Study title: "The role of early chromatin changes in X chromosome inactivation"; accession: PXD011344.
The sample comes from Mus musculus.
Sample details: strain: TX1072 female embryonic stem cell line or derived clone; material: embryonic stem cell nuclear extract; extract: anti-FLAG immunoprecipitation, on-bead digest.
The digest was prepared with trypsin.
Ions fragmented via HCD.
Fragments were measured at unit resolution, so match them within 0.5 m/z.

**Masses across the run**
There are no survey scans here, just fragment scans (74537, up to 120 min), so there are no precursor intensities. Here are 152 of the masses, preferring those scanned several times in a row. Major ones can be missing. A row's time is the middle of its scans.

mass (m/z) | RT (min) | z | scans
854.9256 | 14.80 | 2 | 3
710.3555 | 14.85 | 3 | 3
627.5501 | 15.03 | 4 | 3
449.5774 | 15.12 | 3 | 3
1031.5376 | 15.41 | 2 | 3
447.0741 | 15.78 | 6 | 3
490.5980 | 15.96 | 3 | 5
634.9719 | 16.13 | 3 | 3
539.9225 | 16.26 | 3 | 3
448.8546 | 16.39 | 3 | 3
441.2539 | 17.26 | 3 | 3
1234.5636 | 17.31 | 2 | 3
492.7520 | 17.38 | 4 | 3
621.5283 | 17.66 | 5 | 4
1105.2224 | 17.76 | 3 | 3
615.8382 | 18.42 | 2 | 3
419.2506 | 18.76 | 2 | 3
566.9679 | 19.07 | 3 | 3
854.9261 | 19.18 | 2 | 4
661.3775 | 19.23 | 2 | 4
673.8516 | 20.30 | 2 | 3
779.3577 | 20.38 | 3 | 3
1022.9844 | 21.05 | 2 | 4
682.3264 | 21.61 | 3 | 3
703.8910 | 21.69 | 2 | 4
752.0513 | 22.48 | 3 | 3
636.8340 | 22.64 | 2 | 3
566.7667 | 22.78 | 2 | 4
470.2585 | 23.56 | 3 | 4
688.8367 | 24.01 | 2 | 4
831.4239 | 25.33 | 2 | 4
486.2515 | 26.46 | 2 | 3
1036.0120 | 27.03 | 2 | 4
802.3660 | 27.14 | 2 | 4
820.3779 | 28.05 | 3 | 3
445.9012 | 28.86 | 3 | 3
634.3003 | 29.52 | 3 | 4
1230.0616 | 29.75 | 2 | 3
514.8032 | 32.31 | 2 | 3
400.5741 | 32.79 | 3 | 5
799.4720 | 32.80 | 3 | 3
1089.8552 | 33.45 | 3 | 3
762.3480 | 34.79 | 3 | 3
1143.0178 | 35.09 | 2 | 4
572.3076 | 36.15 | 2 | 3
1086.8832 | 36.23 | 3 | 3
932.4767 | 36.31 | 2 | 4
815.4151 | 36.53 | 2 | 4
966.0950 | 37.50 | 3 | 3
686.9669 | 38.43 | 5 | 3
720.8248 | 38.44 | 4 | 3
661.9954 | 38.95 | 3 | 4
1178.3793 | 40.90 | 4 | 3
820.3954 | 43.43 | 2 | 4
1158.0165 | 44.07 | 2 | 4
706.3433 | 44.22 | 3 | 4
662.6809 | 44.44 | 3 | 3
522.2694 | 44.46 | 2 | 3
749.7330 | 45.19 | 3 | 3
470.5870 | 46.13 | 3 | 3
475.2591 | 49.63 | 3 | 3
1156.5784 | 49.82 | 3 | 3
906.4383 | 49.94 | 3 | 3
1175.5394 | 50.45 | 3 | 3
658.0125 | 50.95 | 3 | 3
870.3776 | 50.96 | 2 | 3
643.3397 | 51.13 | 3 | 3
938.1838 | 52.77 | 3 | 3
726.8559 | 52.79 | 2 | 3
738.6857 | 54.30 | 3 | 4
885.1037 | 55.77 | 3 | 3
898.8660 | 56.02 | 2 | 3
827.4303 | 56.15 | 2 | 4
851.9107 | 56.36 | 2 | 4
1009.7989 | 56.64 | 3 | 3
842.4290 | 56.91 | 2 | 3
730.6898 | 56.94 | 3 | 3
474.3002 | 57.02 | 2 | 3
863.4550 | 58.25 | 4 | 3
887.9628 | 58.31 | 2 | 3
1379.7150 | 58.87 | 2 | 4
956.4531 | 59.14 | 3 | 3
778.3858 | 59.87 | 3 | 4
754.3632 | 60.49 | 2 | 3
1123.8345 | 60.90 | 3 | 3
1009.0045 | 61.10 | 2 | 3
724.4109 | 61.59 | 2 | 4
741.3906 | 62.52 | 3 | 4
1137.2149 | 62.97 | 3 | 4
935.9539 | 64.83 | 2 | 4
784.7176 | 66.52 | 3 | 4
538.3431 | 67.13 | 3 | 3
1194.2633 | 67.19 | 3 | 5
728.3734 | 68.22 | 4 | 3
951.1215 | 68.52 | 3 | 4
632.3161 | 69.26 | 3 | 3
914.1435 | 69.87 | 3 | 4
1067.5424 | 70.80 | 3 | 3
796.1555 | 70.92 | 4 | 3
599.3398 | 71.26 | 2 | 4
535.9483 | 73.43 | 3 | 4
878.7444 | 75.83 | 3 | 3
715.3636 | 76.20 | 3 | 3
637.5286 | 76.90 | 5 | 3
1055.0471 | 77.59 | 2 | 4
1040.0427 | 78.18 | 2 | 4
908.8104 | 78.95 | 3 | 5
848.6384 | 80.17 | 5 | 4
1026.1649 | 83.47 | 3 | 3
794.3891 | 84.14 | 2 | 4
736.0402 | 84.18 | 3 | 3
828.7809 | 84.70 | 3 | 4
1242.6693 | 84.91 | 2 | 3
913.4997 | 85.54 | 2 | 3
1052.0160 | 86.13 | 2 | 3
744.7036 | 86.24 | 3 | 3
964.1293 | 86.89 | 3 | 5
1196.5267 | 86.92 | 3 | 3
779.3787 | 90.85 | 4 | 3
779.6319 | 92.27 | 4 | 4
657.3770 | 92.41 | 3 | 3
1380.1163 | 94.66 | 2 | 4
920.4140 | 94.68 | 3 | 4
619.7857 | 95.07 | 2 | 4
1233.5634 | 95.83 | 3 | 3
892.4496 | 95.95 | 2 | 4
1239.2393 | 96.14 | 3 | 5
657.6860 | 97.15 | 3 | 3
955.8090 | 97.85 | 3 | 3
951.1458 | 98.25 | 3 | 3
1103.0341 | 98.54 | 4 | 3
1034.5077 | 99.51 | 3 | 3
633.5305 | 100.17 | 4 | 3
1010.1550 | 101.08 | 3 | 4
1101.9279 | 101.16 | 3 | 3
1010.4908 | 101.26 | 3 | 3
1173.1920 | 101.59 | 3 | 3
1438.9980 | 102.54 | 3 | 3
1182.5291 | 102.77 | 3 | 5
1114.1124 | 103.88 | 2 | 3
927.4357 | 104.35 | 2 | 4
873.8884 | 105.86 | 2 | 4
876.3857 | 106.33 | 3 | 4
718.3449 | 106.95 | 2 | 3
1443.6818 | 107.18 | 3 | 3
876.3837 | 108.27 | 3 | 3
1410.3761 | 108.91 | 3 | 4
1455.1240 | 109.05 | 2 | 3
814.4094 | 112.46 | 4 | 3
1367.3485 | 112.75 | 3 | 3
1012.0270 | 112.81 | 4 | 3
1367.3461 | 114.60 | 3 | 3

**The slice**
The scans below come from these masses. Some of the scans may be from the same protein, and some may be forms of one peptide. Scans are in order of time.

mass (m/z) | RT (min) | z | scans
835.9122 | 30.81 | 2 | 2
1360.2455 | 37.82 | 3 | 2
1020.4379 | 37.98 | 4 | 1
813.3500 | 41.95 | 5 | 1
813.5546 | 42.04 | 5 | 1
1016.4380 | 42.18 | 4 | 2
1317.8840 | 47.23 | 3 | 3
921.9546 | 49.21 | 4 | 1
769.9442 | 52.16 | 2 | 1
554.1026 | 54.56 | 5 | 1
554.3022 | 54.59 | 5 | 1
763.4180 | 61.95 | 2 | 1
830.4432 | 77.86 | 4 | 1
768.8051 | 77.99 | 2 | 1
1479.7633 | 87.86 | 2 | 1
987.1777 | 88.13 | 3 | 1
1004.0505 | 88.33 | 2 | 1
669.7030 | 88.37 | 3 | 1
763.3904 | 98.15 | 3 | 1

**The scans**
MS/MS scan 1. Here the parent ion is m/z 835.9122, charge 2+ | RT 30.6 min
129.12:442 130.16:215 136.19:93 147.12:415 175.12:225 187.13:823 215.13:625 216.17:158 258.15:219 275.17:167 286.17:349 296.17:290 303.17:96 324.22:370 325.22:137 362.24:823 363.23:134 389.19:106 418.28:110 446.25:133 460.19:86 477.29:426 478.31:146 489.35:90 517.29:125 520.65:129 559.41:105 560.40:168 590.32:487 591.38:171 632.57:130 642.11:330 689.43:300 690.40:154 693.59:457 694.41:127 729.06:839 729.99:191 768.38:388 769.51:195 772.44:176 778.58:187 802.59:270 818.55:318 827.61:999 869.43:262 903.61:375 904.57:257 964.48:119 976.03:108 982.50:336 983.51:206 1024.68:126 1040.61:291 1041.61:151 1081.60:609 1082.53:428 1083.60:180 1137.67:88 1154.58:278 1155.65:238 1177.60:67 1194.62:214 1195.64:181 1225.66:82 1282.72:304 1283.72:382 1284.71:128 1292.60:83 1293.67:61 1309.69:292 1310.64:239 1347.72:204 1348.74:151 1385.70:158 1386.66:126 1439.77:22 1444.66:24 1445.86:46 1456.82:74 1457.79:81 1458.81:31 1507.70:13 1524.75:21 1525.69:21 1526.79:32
Proposed sequence: DVACGANHTLVLDSQK - 99%
From: Protein RCC2 (Rcc2, Q8BK67)
Fragment matches:
129.12 y1-H2O
147.12 y1
187.13 a2
215.13 b2
258.15 a3 or y2-NH3
275.17 y2
286.17 b3
362.24 y3
363.23 y3 M+1
389.19 b4
418.28 a5
446.25 b5
460.19 y4-NH3
477.29 y4
478.31 y4 M+1
489.35 a6
517.29 b6
590.32 y5
591.38 y5 M+1
642.11 y12++
689.43 y6
690.40 y6 M+1
693.59 y13++
729.06 y14++
768.38 b8
769.51 b8 M+1
778.58 y15++
802.59 y7
869.43 b9
903.61 y8
904.57 y8 M+1
964.48 b10-H2O
982.50 b10
983.51 b10 M+1
1040.61 y9
1041.61 y9 M+1
1081.60 b11
1082.53 b11 M+1
1137.67 y10-NH3
1154.58 y10
1155.65 y10 M+1
1177.60 b12-NH3
1194.62 b12
1195.64 b12 M+1
1225.66 y11
1282.72 y12
1292.60 b13-NH3
1293.67 b13-NH3 M+1
1309.69 b13
1310.64 b13 M+1
1385.70 y13
1386.66 y13 M+1
1439.77 y14-NH3
1456.82 y14
1457.79 y14 M+1
1507.70 b15-NH3
1524.75 b15
1525.69 b15 M+1

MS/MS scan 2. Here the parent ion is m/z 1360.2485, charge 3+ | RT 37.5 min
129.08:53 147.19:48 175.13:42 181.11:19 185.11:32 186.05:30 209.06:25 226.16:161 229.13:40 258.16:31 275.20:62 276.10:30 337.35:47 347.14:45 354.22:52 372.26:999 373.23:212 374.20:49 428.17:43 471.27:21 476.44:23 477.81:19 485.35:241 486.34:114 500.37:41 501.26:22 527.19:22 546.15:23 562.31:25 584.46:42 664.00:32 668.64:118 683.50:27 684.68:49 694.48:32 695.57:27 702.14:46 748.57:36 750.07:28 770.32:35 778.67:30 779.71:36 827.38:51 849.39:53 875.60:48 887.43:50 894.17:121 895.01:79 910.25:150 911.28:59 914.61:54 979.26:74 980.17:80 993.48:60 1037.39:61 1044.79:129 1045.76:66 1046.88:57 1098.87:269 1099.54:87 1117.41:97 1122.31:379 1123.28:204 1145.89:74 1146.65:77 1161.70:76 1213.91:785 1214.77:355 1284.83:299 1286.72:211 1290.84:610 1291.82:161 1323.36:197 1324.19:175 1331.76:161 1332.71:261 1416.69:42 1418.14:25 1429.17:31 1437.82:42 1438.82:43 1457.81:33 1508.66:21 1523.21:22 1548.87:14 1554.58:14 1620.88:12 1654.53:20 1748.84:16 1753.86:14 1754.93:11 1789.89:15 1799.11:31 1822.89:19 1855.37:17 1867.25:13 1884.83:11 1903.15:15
Proposed sequence: KM[Oxidation]APPPKEVEEDSEDEEMSEDEDDSSGEEEVVIPQK - 98%
From: Nucleolin (Ncl, P09405)
Fragment matches:
147.19 y1
275.20 y2
347.14 b3
354.22 y3-H2O
372.26 y3
373.23 y3 M+1
471.27 y8++
485.35 y4
562.31 b10++
584.46 y5
683.50 y6
748.57 b7-H2O
914.61 b16++
1044.79 b18++
1117.41 y20-H2O++
1284.83 y12-NH3
1323.36 b23-H2O++
1331.76 b23++
1416.69 y13

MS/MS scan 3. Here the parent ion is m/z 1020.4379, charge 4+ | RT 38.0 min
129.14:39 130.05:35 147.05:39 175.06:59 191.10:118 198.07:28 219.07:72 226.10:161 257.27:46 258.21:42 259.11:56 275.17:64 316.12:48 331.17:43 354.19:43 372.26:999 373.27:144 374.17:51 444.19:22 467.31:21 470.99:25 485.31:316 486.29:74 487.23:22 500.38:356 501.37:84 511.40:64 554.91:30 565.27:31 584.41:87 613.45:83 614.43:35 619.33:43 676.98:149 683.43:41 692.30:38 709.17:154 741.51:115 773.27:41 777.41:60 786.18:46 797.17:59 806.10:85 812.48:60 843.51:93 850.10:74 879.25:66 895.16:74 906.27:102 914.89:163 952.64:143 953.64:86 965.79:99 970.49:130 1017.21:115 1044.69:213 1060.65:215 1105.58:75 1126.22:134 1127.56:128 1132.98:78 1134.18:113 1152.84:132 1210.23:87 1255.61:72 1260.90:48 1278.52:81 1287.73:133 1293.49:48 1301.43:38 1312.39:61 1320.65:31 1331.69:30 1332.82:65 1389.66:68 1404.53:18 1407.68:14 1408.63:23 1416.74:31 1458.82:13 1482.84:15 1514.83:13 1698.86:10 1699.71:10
Same neutral mass as scan 2, at another charge and at about the same time. Recurring here: scan 2's b18++, y1, y2, y3, y4, y5, y6 and y13.
Proposed sequence: KM[Oxidation]APPPKEVEEDSEDEEMSEDEDDSSGEEEVVIPQK - 70%; or KMAPPPKEVEEDSEDEEM[Oxidation]SEDEDDSSGEEEVVIPQK - 30%
The fragments leave the site open.
From: Nucleolin (Ncl, P09405)
Fragment matches (top candidate):
129.14 y1-H2O
147.05 y1
257.27 y2-H2O
259.11 b2-NH3
275.17 y2
354.19 y3-H2O
372.26 y3
373.27 y3 M+1
444.19 b4
467.31 y4-H2O
485.31 y4
486.29 y4 M+1
584.41 y5
683.43 y6
709.17 y13++
812.48 y7
914.89 b16++
1044.69 b18++
1105.58 b10-H2O
1127.56 y10
1152.84 b20++
1210.23 b21++
1389.66 b24++
1416.74 y13
1698.86 b15
1699.71 b15 M+1

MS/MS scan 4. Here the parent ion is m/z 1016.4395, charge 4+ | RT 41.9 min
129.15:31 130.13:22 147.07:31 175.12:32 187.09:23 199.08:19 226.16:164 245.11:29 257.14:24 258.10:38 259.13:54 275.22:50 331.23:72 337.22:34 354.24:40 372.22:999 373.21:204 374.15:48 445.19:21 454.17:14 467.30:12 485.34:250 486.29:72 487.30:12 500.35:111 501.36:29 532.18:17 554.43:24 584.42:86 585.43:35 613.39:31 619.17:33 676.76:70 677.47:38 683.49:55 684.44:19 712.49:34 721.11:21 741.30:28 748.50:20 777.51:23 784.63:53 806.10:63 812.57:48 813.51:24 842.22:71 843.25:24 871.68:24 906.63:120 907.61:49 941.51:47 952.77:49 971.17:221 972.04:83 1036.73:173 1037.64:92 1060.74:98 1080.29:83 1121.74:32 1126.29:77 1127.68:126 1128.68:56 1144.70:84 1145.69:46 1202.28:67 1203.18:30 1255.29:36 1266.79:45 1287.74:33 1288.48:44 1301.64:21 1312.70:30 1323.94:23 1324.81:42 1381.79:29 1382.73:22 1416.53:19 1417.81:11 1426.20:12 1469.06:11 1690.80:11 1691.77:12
Against scan 2, this peptide measures about 15.99 Da lighter. The peaks in common include that scan's y1, y2, y3, y4, y5 and y6. Moved by the same mass, divided by the ion's charge: that scan's b3 to 331.23, b10++ to 554.43, b16++ to 906.63, b18++ to 1036.73.
Proposed sequence: KMAPPPKEVEEDSEDEEMSEDEDDSSGEEEVVIPQK - 99%
From: Nucleolin (Ncl, P09405)
Fragment matches:
129.15 y1-H2O
147.07 y1
257.14 y2-H2O
275.22 y2
331.23 b3
354.24 y3-H2O
372.22 y3
373.21 y3 M+1
467.30 y4-H2O
485.34 y4
486.29 y4 M+1
554.43 b10++
584.42 y5
585.43 y5 M+1
683.49 y6
684.44 y6 M+1
812.57 y7
813.51 y7 M+1
906.63 b16++
941.51 y8
971.17 b17++
1036.73 b18++
1080.29 b19++
1127.68 y10
1128.68 y10 M+1
1144.70 b20++
1202.28 b21++
1266.79 b22++
1301.64 y12
1381.79 b24++

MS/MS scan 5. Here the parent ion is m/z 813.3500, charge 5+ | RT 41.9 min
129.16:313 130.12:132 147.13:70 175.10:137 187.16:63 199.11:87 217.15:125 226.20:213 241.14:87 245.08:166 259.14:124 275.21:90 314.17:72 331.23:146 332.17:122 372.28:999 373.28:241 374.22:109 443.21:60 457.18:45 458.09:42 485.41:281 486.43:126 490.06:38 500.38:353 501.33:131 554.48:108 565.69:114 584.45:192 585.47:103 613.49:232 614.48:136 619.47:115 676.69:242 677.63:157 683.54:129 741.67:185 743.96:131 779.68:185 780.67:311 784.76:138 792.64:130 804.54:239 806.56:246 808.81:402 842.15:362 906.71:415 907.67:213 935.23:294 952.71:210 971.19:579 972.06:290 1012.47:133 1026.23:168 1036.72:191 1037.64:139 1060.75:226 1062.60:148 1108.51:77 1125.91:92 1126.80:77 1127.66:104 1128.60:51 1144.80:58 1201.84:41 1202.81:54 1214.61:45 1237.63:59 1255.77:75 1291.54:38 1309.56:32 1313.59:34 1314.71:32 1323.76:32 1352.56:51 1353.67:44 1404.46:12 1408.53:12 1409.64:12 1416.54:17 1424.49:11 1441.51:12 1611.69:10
Same neutral mass as scan 4, at another charge and at about the same time. Shared peaks include that scan's b20++, y1, y2, y3, y4, y5, y6 and y10.
Proposed sequence: KMAPPPKEVEEDSEDEEMSEDEDDSSGEEEVVIPQK - 99%
From: Nucleolin (Ncl, P09405)
Fragment matches:
129.16 y1-H2O
147.13 y1
275.21 y2
314.17 b3-NH3
331.23 b3
372.28 y3
373.28 y3 M+1
485.41 y4
490.06 b9++
554.48 b10++
584.45 y5
676.69 b12++
683.54 y6
784.76 b14++
842.15 b15++
906.71 b16++
971.19 b17++
1036.72 b18++
1127.66 y10
1128.60 y10 M+1
1144.80 b20++
1214.61 y11
1323.76 a12

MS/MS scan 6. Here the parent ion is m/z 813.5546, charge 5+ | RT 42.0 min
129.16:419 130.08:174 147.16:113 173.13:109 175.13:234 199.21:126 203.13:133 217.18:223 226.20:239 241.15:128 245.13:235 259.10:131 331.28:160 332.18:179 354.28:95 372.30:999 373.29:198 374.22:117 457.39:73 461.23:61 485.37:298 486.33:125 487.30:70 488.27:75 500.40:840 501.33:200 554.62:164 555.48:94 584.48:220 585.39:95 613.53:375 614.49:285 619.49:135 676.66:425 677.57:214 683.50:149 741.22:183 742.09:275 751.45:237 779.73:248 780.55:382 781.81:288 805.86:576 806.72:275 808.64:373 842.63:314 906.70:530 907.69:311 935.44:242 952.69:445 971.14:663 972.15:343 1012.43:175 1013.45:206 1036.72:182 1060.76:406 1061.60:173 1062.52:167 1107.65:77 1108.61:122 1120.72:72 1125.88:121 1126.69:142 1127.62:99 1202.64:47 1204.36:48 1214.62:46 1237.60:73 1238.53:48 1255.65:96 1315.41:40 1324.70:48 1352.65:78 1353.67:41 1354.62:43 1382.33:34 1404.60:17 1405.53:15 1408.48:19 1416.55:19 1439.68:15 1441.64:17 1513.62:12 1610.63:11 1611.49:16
Proposed sequence: KMAPPPKEVEEDSEDEEMSEDEDDSSGEEEVVIPQK selected as M+1 - 85%; or MAPPPKEVEEDSEDEEMSEDEDDSSGEEEVVIPQKK selected as M+1 - 5%
Another sequence also explains some of the peaks.
From: Nucleolin (Ncl, P09405)
Fragment matches (top candidate):
129.16 y1-H2O
147.16 y1
331.28 b3
354.28 y3-H2O
372.30 y3
373.29 y3 M+1
485.37 y4
486.33 y4 M+1
554.62 b10++
584.48 y5
585.39 y5 M+1
676.66 b12++
683.50 y6
906.70 b16++
971.14 b17++
1036.72 b18++
1107.65 b10
1126.69 y20++
1214.62 y11

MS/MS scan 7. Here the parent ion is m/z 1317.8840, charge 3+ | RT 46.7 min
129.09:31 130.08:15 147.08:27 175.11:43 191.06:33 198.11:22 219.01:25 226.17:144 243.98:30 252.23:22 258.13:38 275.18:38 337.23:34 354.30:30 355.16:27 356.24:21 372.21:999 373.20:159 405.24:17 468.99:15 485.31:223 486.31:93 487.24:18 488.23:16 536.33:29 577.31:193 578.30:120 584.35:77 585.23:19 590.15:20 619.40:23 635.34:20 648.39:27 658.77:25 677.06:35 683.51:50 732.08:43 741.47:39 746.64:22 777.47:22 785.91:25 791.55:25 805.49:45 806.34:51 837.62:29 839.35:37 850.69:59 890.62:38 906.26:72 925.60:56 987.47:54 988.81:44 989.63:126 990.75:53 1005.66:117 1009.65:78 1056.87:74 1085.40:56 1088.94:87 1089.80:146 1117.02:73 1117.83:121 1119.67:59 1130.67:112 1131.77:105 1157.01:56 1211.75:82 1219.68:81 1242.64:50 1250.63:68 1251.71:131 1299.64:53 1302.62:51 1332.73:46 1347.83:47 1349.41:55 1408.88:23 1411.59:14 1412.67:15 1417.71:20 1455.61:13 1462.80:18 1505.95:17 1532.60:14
Proposed sequence: M[Oxidation]APPPKEVEEDSEDEEMSEDEDDSSGEEEVVIPQK selected as M+1 - 75%
From: Nucleolin (Ncl, P09405), if the peptide is right
Fragment matches:
147.08 y1
191.06 a2
219.01 b2
258.13 y2-NH3
275.18 y2
354.30 y3-H2O
372.21 y3
373.20 y3 M+1
485.31 y4
486.31 y4 M+1
584.35 y5
585.23 y5 M+1
683.51 y6
785.91 b14++
1117.83 y20-H2O++ or y20-NH3++
1455.61 b13

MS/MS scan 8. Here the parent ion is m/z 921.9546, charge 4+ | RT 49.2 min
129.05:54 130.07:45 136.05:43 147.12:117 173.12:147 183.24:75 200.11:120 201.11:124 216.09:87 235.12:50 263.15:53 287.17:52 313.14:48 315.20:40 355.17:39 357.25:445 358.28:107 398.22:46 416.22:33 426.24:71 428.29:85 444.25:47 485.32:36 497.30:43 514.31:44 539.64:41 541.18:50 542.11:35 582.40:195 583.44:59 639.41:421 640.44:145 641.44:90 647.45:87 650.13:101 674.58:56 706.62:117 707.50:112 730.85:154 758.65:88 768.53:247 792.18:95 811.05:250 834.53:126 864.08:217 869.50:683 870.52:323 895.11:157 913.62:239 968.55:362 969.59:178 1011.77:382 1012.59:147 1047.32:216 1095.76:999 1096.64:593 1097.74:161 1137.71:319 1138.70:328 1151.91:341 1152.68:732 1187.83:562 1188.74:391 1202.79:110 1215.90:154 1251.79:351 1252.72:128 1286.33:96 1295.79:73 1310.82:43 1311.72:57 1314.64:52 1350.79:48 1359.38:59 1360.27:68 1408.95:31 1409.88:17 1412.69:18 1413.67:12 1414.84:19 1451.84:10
Proposed sequence: SLDGAAAAESTDRS[Phospho]PRPTSAPAIAQSQVTEGPGAPIK - 55%; or SLDGAAAAES[Phospho]TDRSPRPTSAPAIAQSQVTEGPGAPIK - 20%; or SLDGAAAAESTDRSPRPTS[Phospho]APAIAQSQVTEGPGAPIK - 10%; or SLDGAAAAEST[Phospho]DRSPRPTSAPAIAQSQVTEGPGAPIK - 5%
The fragments leave the site open.
From: Protein 4.1 (Epb41, P48193)
Fragment matches (top candidate):
129.05 y1-H2O
147.12 y1
173.12 a2
183.24 b2-H2O
201.11 b2
355.17 b4-H2O
357.25 y3
358.28 y3 M+1
416.22 a5
426.24 b5-H2O
428.29 y4
444.25 b5
485.32 y5
497.30 b6-H2O
582.40 y6
583.44 y6 M+1
639.41 y7
640.44 y7 M+1
706.62 b15-H3PO4++ or b14++
730.85 b22+++
758.65 y23+++
768.53 y8
792.18 b24+++
864.08 b26+++
869.50 y9
870.52 y9 M+1
968.55 y10
969.59 y10 M+1
1011.77 b20++
1095.76 b22++
1096.64 y11
1097.74 y11 M+1
1138.70 b24-H3PO4++
1151.91 b23++
1187.83 b24++
1202.79 b25-H3PO4++
1251.79 b25++
1286.33 b26-H2O++
1311.72 y13
1314.64 b14-H3PO4
1359.38 b27++
1408.95 b28++
1412.69 b14
1413.67 b14 M+1

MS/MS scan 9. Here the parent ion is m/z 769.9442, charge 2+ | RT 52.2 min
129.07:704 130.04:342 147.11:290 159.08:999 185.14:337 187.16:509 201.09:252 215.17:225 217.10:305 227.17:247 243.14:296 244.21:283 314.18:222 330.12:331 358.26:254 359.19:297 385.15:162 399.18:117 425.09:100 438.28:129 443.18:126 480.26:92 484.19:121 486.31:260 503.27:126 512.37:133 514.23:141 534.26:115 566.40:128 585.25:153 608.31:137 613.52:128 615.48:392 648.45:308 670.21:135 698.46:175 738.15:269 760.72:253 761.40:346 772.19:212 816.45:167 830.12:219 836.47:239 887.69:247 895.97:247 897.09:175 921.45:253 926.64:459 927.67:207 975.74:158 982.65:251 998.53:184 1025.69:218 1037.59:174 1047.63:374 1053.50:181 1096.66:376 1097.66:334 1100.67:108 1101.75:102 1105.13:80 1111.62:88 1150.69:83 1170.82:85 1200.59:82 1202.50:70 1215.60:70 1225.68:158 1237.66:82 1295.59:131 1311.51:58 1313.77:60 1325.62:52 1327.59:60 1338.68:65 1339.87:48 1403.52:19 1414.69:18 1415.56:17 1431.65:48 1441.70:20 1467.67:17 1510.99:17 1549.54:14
Proposed sequence: EALEAVEVLVKNPK - 95%
From: Cytoskeleton-associated protein 5 (Ckap5, A2AGT5)
Fragment matches:
129.07 y1-H2O
147.11 y1
201.09 b2
227.17 y2-NH3
244.21 y2
314.18 b3
358.26 y3
399.18 y7++
443.18 b4
486.31 y4
514.23 b5
585.25 y5 or a6
613.52 y11++ or b6
648.45 b12++
698.46 y6
761.40 parent-H2O++
926.64 y8
927.67 y8 M+1
1025.69 y9
1053.50 b10
1096.66 y10
1225.68 y11
1295.59 b12
1338.68 y12
1339.87 y12 M+1

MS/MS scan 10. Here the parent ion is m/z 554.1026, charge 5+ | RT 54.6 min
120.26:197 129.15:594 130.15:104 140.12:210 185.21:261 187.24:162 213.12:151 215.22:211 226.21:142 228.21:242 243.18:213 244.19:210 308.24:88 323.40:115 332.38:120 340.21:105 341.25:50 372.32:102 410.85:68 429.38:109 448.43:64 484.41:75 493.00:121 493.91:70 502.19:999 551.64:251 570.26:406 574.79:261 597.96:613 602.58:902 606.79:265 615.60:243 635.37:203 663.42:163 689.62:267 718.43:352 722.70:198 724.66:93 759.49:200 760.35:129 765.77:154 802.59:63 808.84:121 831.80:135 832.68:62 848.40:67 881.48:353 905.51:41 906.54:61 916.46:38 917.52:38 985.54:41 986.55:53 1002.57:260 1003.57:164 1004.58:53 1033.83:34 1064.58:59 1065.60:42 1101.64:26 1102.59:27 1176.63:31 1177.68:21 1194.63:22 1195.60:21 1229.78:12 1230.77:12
Proposed sequence: ETLEEVFEKATFIKVPQNPHGKPK - 99%
From: Nucleolin (Ncl, P09405)
Fragment matches:
120.26 imm. F
129.15 y1-H2O
213.12 b2-H2O
215.22 y4++
226.21 y2-H2O
332.38 y6++
372.32 y3
429.38 y4
448.43 y12+++
502.19 y9++
551.64 y10++
602.58 b5
615.60 y11++ or b16-H2O+++
663.42 y6
689.62 y18+++
722.70 y19+++
759.49 y7-H2O
765.77 y20+++
808.84 y21+++
831.80 y15++
848.40 b7
905.51 y8
985.54 y9-NH3
986.55 b17-H2O++
1002.57 y9
1003.57 y9 M+1
1033.83 y18++
1101.64 y10
1176.63 b10
1177.68 b10 M+1
1229.78 y11

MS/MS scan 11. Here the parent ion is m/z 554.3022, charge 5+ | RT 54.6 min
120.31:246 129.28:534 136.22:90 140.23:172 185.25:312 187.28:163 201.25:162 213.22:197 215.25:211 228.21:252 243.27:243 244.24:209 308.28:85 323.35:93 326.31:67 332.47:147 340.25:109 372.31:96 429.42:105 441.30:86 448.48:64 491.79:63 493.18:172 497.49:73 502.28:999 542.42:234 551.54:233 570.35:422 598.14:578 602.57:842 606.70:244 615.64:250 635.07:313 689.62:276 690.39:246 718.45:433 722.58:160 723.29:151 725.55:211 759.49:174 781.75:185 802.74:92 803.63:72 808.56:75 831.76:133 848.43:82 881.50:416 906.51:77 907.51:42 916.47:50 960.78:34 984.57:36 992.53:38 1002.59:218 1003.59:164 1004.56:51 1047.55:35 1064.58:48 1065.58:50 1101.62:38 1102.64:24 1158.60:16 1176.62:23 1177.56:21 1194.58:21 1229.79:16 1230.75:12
Proposed sequence: ETLEEVFEKATFIKVPQ[Deamidated]NPHGKPK - 35%; or ETLEEVFEKATFIKVPQNPHGKPK selected as M+1 - 25%; or ETLEEVFEKATFIKVPQN[Deamidated]PHGKPK - 25%
From: Nucleolin (Ncl, P09405)
Fragment matches (top candidate):
120.31 imm. F
129.28 y1-H2O
213.22 b2-H2O
215.25 y4++
326.31 b3-H2O
332.47 y6++
372.31 y3
429.42 y4
502.28 y9++
598.14 y16+++
759.49 y7-H2O
848.43 b7
906.51 y8
907.51 y8 M+1
960.78 y17++
1101.62 b19++
1158.60 b10-H2O
1176.62 b10
1177.56 b10 M+1

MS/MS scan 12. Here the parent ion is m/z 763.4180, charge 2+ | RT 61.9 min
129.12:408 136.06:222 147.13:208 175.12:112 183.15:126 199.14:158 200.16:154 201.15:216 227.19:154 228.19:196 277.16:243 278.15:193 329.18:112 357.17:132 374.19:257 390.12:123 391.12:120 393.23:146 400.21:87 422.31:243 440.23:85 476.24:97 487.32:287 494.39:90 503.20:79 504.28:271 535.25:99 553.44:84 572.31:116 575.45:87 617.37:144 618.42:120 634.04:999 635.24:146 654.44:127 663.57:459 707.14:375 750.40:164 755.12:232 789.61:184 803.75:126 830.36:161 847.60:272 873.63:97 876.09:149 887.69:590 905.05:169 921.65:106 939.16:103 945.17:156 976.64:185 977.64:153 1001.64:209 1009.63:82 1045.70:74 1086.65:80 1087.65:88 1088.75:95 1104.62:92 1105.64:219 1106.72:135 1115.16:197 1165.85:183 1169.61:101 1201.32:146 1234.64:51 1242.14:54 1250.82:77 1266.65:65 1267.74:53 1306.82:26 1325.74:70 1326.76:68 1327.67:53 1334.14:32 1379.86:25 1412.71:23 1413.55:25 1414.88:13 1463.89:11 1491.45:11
Proposed sequence: LSGYEEALKIFQK - 99%
From: Cytoskeleton-associated protein 5 (Ckap5, A2AGT5)
Fragment matches:
129.12 y1-H2O
136.06 imm. Y
147.13 y1
183.15 b2-H2O
201.15 b2
393.23 a4
422.31 y3
535.25 y4
663.57 y5 or y11++
707.14 y12++
750.40 b7
847.60 y7
976.64 y8
1086.65 b10-H2O
1087.65 b10-NH3 or y9-H2O
1104.62 b10
1105.64 y9
1106.72 y9 M+1
1234.64 b11-NH3
1250.82 y10-H2O
1325.74 y11
1326.76 y11 M+1
1379.86 b12
1412.71 y12

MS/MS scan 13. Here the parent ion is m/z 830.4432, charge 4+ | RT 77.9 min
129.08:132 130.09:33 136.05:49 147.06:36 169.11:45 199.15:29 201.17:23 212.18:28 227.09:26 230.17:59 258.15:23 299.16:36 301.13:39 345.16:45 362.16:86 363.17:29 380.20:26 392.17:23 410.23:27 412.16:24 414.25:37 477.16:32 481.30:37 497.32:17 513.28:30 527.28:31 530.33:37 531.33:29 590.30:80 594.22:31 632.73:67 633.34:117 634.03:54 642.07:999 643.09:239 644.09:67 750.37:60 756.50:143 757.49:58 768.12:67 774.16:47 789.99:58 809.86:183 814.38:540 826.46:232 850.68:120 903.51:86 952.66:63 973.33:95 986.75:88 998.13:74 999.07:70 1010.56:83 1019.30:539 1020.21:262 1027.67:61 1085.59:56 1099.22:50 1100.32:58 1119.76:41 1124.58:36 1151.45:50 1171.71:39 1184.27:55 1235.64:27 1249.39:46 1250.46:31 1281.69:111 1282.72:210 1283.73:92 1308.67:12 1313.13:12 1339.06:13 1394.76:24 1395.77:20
Relative to scan 1, the neutral mass is about 1647.93 Da heavier. Shared peaks include scan 1's y1, y3, y4, y5, y8, y12 and y12++.
Proposed sequence: TKDGQILPVPNVVVRDVAC[Dioxidation]GANHTLVLDSQK - 75%
From: Protein RCC2 (Rcc2, Q8BK67), if the peptide is right
Fragment matches:
129.08 y1-H2O
147.06 y1
212.18 b2-H2O
230.17 b2
258.15 y2-NH3
362.16 y3
363.17 y3 M+1
477.16 y4
513.28 b5-NH3
530.33 b5
590.30 y5
642.07 y12++
756.50 b7
757.49 b7 M+1
903.51 y8
952.66 b9
973.33 y27+++
1019.30 b19++
1184.27 y22++
1282.72 y12
1283.73 y12 M+1

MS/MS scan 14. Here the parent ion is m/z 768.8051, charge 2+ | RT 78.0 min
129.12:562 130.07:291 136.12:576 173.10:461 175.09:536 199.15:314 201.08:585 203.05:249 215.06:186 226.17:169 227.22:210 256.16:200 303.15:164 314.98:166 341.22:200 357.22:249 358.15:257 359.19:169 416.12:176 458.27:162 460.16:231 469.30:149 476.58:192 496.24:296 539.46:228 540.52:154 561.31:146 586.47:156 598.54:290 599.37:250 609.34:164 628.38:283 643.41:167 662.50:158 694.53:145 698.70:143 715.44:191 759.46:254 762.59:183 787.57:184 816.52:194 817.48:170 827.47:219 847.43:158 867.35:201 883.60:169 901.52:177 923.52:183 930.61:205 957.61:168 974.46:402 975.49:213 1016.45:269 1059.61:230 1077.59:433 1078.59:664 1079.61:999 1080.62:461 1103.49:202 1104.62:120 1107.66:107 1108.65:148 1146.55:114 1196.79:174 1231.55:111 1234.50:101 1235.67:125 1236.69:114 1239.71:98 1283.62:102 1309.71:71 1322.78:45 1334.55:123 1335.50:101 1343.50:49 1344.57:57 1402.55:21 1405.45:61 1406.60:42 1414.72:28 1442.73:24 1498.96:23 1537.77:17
Proposed sequence: MACGAEFSMLMDCK - 90%
From: Protein RCC2 (Rcc2, Q8BK67)
Fragment matches:
129.12 y1-H2O
175.09 a2
203.05 b2
416.12 b5-H2O
496.24 y4
609.34 y5
827.47 y7
974.46 y8
975.49 y8 M+1
1103.49 y9
1104.62 y9 M+1
1231.55 y11
1334.55 y12
1335.50 y12 M+1
1405.45 y13
1406.60 y13 M+1

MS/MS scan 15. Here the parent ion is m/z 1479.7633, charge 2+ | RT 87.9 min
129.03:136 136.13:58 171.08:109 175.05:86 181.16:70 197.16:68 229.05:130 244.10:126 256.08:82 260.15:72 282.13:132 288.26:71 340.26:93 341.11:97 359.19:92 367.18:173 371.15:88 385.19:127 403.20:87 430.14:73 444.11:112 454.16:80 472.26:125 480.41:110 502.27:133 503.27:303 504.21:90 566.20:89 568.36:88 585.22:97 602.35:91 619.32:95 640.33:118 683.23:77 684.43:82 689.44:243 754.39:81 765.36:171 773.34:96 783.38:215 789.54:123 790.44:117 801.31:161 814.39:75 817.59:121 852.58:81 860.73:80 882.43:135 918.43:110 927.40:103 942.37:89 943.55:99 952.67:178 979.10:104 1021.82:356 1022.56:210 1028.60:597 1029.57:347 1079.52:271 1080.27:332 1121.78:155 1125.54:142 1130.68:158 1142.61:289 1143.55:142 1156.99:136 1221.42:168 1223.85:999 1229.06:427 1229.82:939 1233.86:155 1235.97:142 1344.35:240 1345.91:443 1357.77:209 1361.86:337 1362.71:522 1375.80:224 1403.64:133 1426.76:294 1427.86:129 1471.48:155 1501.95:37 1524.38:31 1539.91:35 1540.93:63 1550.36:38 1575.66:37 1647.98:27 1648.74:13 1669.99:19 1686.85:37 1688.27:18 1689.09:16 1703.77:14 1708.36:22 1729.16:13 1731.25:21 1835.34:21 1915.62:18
Proposed sequence: VEGSEPTTPFNLFIGNLNPNKSVNELK - 99%
From: Nucleolin (Ncl, P09405)
Fragment matches:
129.03 y1-H2O
229.05 b2
260.15 y2
371.15 y3-H2O
502.27 b5
503.27 y4
504.21 y4 M+1
585.22 y5-NH3
602.35 y5
683.23 b7-NH3
689.44 y6
773.34 a8
783.38 b8-H2O
801.31 b8
817.59 y7
1028.60 y9
1029.57 y9 M+1
1079.52 y19++
1125.54 y10-NH3
1142.61 y10
1143.55 y10 M+1
1229.06 y22++
1426.76 y13
1427.86 y13 M+1
1539.91 y14
1703.77 b16

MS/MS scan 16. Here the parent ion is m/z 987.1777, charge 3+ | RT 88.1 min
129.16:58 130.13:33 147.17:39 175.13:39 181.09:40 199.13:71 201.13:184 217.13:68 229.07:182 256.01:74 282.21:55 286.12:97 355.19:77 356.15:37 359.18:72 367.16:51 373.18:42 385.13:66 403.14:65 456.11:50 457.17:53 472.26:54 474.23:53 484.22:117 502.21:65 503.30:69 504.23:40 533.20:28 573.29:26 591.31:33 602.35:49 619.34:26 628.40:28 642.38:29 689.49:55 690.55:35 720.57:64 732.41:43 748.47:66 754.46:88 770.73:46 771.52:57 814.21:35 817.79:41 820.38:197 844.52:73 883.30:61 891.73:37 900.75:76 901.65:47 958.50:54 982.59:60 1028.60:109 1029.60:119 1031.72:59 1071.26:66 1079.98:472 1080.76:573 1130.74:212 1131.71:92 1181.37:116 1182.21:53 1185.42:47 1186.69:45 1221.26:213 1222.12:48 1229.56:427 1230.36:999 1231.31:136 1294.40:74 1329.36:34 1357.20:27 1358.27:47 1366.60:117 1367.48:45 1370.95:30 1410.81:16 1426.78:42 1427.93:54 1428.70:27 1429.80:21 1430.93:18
Proposed sequence: VEGSEPTTPFNLFIGN[Deamidated]LNPNKSVNELK - 50%; or VEGSEPTTPFNLFIGNLNPN[Deamidated]KSVNELK - 25%; or VEGSEPTTPFNLFIGNLN[Deamidated]PNKSVNELK - 15%
The fragments leave the site open.
From: Nucleolin (Ncl, P09405)
Fragment matches (top candidate):
129.16 y1-H2O
147.17 y1
201.13 a2
229.07 b2
286.12 b3
355.19 b4-H2O
373.18 b4
484.22 b5-H2O
502.21 b5
503.30 y4
602.35 y5
689.49 y6
754.46 y20+++
820.38 y22+++
1028.60 y9
1031.72 y18++
1079.98 y19++
1130.74 y20++
1181.37 y21++
1229.56 y22++ or b23++
1294.40 y23++
1366.60 y25++
1427.93 y13

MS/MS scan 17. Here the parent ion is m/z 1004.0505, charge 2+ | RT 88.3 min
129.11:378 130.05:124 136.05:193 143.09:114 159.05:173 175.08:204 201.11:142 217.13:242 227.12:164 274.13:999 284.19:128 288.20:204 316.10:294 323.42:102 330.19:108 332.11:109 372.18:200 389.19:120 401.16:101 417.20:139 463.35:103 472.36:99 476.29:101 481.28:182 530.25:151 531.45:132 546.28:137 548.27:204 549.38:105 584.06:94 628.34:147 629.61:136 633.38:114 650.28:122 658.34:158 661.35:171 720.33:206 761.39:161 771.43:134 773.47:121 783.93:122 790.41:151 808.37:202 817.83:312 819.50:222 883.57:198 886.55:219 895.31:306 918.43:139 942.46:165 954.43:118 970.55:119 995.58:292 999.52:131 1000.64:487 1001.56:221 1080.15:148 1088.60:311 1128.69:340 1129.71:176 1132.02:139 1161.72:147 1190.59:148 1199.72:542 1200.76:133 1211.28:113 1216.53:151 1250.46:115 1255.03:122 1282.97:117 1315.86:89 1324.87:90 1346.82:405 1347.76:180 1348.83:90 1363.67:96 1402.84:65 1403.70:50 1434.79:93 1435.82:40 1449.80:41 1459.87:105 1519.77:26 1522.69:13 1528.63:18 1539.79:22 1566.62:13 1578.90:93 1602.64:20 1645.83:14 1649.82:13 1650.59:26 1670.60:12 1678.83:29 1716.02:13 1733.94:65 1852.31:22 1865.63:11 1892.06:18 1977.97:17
Proposed sequence: FAISELFAKNDLAVVDVR - 99%
From: Nucleolin (Ncl, P09405)
Fragment matches:
175.08 y1
201.11 b2-H2O
274.13 y2
332.11 b3
372.18 y3-NH3
389.19 y3
401.16 b4-H2O
530.25 b5-H2O
548.27 b5
633.38 a6
658.34 y6
661.35 b6
771.43 y7
790.41 b7-H2O
808.37 b7
886.55 y8
895.31 y16++
1000.64 y9
1001.56 y9 M+1
1128.69 y10
1129.71 y10 M+1
1199.72 y11
1200.76 y11 M+1
1346.82 y12
1347.76 y12 M+1
1402.84 b13-H2O
1459.87 y13
1519.77 b14
1716.02 b16-H2O
1733.94 b16

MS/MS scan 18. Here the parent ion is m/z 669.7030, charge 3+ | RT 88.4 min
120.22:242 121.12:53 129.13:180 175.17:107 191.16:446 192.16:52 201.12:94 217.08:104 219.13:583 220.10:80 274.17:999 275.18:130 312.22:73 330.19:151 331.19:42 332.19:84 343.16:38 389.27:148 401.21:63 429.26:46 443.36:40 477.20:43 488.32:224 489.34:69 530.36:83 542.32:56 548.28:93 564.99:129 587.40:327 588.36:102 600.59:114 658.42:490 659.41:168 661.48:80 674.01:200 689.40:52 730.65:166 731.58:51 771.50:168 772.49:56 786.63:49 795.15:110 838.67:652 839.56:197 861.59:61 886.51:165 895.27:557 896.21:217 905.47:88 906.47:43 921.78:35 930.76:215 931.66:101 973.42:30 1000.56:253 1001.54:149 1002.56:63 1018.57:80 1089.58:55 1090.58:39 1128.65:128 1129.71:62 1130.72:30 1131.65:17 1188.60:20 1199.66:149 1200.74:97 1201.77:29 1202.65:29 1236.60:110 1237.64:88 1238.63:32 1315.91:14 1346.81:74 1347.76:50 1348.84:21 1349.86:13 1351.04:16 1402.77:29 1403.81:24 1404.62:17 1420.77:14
The same neutral mass as scan 17, at another charge and at about the same time. The peaks in common include scan 17's y6, y7, y8, y9, y10, y11, y12 and y16++.
Proposed sequence: FAISELFAKNDLAVVDVR - 99%
From: Nucleolin (Ncl, P09405)
Fragment matches:
175.17 y1
191.16 a2
201.12 b2-H2O
219.13 b2
274.17 y2
330.19 y6++
332.19 b3
389.27 y3
401.21 b4-H2O
488.32 y4
489.34 y4 M+1
530.36 b5-H2O or y14+++
548.28 b5
564.99 y10++
587.40 y5
588.36 y5 M+1
600.59 y11++
658.42 y6
659.41 y6 M+1
661.48 b6
674.01 y12++
730.65 y13++
771.50 y7
772.49 y7 M+1
795.15 y14++
838.67 y15++
886.51 y8
895.27 y16++
930.76 y17++
1000.56 y9
1001.54 y9 M+1
1128.65 y10
1129.71 y10 M+1
1199.66 y11
1200.74 y11 M+1
1236.60 b11
1237.64 b11 M+1
1346.81 y12
1347.76 y12 M+1
1402.77 b13-H2O
1403.81 b13-H2O M+1
1420.77 b13

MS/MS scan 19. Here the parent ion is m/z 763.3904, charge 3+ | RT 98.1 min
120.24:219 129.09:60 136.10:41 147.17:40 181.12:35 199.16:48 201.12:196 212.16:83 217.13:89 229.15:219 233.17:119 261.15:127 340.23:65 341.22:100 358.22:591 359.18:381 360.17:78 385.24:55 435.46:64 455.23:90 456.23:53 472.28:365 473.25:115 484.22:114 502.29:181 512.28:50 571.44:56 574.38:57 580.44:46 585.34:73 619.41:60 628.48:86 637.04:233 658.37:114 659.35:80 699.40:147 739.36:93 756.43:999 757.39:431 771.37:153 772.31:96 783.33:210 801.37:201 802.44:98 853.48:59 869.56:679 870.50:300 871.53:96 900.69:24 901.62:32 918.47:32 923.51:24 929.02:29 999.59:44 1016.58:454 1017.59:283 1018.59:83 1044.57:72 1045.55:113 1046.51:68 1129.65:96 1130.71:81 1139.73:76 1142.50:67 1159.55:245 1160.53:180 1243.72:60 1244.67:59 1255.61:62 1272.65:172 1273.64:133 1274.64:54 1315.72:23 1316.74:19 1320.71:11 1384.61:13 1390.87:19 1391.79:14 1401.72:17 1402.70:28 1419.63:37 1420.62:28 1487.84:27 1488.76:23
Compared with scan 15, this peptide measures about 670.36 Da lighter. Shared peaks include that scan's b2, b5 and b8. Shifted by that mass: scan 15's y7 to 147.17 (y1 here), y9 to 358.22 (y3 here), y10 to 472.28 (y4 here), y13 to 756.43 (y7 here), y14 to 869.56 (y8 here).
Proposed sequence: VEGSEPTTPFNLFIGNLNPNK - 99%
From: Nucleolin (Ncl, P09405)
Fragment matches:
120.24 imm. F
129.09 y1-H2O
147.17 y1
201.12 a2
212.16 b2-NH3
229.15 b2
261.15 y2
340.23 y3-H2O
341.22 y3-NH3
358.22 y3
435.46 y8++
455.23 y4-NH3
472.28 y4
473.25 y4 M+1
484.22 b5-H2O
502.29 b5
580.44 b11++
585.34 y5
637.04 b12++
699.40 y6
739.36 y7-NH3
756.43 y7
757.39 y7 M+1
783.33 b8-H2O
801.37 b8
802.44 b8 M+1
869.56 y8
870.50 y8 M+1
999.59 y9-NH3
1016.58 y9
1017.59 y9 M+1
1045.55 b10
1046.51 b10 M+1
1129.65 y10
1130.71 y10 M+1
1142.50 b11-NH3
1159.55 b11
1160.53 b11 M+1
1243.72 y11
1255.61 b12-NH3
1272.65 b12
1273.64 b12 M+1
1390.87 y12
1391.79 y12 M+1
1401.72 b13-H2O
1402.70 b13-NH3
1419.63 b13
1420.62 b13 M+1
1487.84 y13
1488.76 y13 M+1

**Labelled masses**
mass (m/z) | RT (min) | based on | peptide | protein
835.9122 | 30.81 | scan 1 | DVACGANHTLVLDSQK | Rcc2
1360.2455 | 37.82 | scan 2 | KM[Oxidation]APPPKEVEEDSEDEEMSEDEDDSSGEEEVVIPQK | Ncl
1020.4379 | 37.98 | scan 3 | KM[Oxidation]APPPKEVEEDSEDEEMSEDEDDSSGEEEVVIPQK (site uncertain) | Ncl
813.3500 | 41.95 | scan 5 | KMAPPPKEVEEDSEDEEMSEDEDDSSGEEEVVIPQK | Ncl
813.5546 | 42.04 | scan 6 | KMAPPPKEVEEDSEDEEMSEDEDDSSGEEEVVIPQK selected as M+1 | Ncl
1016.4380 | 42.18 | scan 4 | KMAPPPKEVEEDSEDEEMSEDEDDSSGEEEVVIPQK | Ncl
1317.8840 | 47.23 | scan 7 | M[Oxidation]APPPKEVEEDSEDEEMSEDEDDSSGEEEVVIPQK selected as M+1 (uncertain) | Ncl, if the peptide is right
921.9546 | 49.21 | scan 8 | SLDGAAAAESTDRS[Phospho]PRPTSAPAIAQSQVTEGPGAPIK (site uncertain) | Epb41
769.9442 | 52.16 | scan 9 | EALEAVEVLVKNPK | Ckap5
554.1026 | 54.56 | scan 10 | ETLEEVFEKATFIKVPQNPHGKPK | Ncl
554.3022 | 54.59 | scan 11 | ETLEEVFEKATFIKVPQ[Deamidated]NPHGKPK (modification uncertain) | Ncl
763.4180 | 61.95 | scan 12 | LSGYEEALKIFQK | Ckap5
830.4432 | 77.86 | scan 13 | TKDGQILPVPNVVVRDVAC[Dioxidation]GANHTLVLDSQK (uncertain) | Rcc2, if the peptide is right
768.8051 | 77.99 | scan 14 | MACGAEFSMLMDCK | Rcc2
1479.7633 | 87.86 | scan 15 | VEGSEPTTPFNLFIGNLNPNKSVNELK | Ncl
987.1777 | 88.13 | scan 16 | VEGSEPTTPFNLFIGN[Deamidated]LNPNKSVNELK (site uncertain) | Ncl
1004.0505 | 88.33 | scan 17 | FAISELFAKNDLAVVDVR | Ncl
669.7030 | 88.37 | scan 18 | FAISELFAKNDLAVVDVR | Ncl
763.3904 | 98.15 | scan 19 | VEGSEPTTPFNLFIGNLNPNK | Ncl

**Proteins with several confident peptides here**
- Scans 1 and 14: 2 peptides of Protein RCC2 (Rcc2, Q8BK67). These scans cover residues 257-270 and 332-347 of its 520 residues. Scan 13 may belong here too.
- Scans 2, 3, 4, 5, 6, 10, 11, 15, 16, 17, 18 and 19: 5 peptides of Nucleolin (Ncl, P09405). These scans cover residues 16-51, 300-344 and 501-524 of its 707 residues. Scan 7 may belong here too.
- Scans 9 and 12: 2 peptides of Cytoskeleton-associated protein 5 (Ckap5, A2AGT5). These scans cover residues 25-37 and 298-311 of its 2032 residues.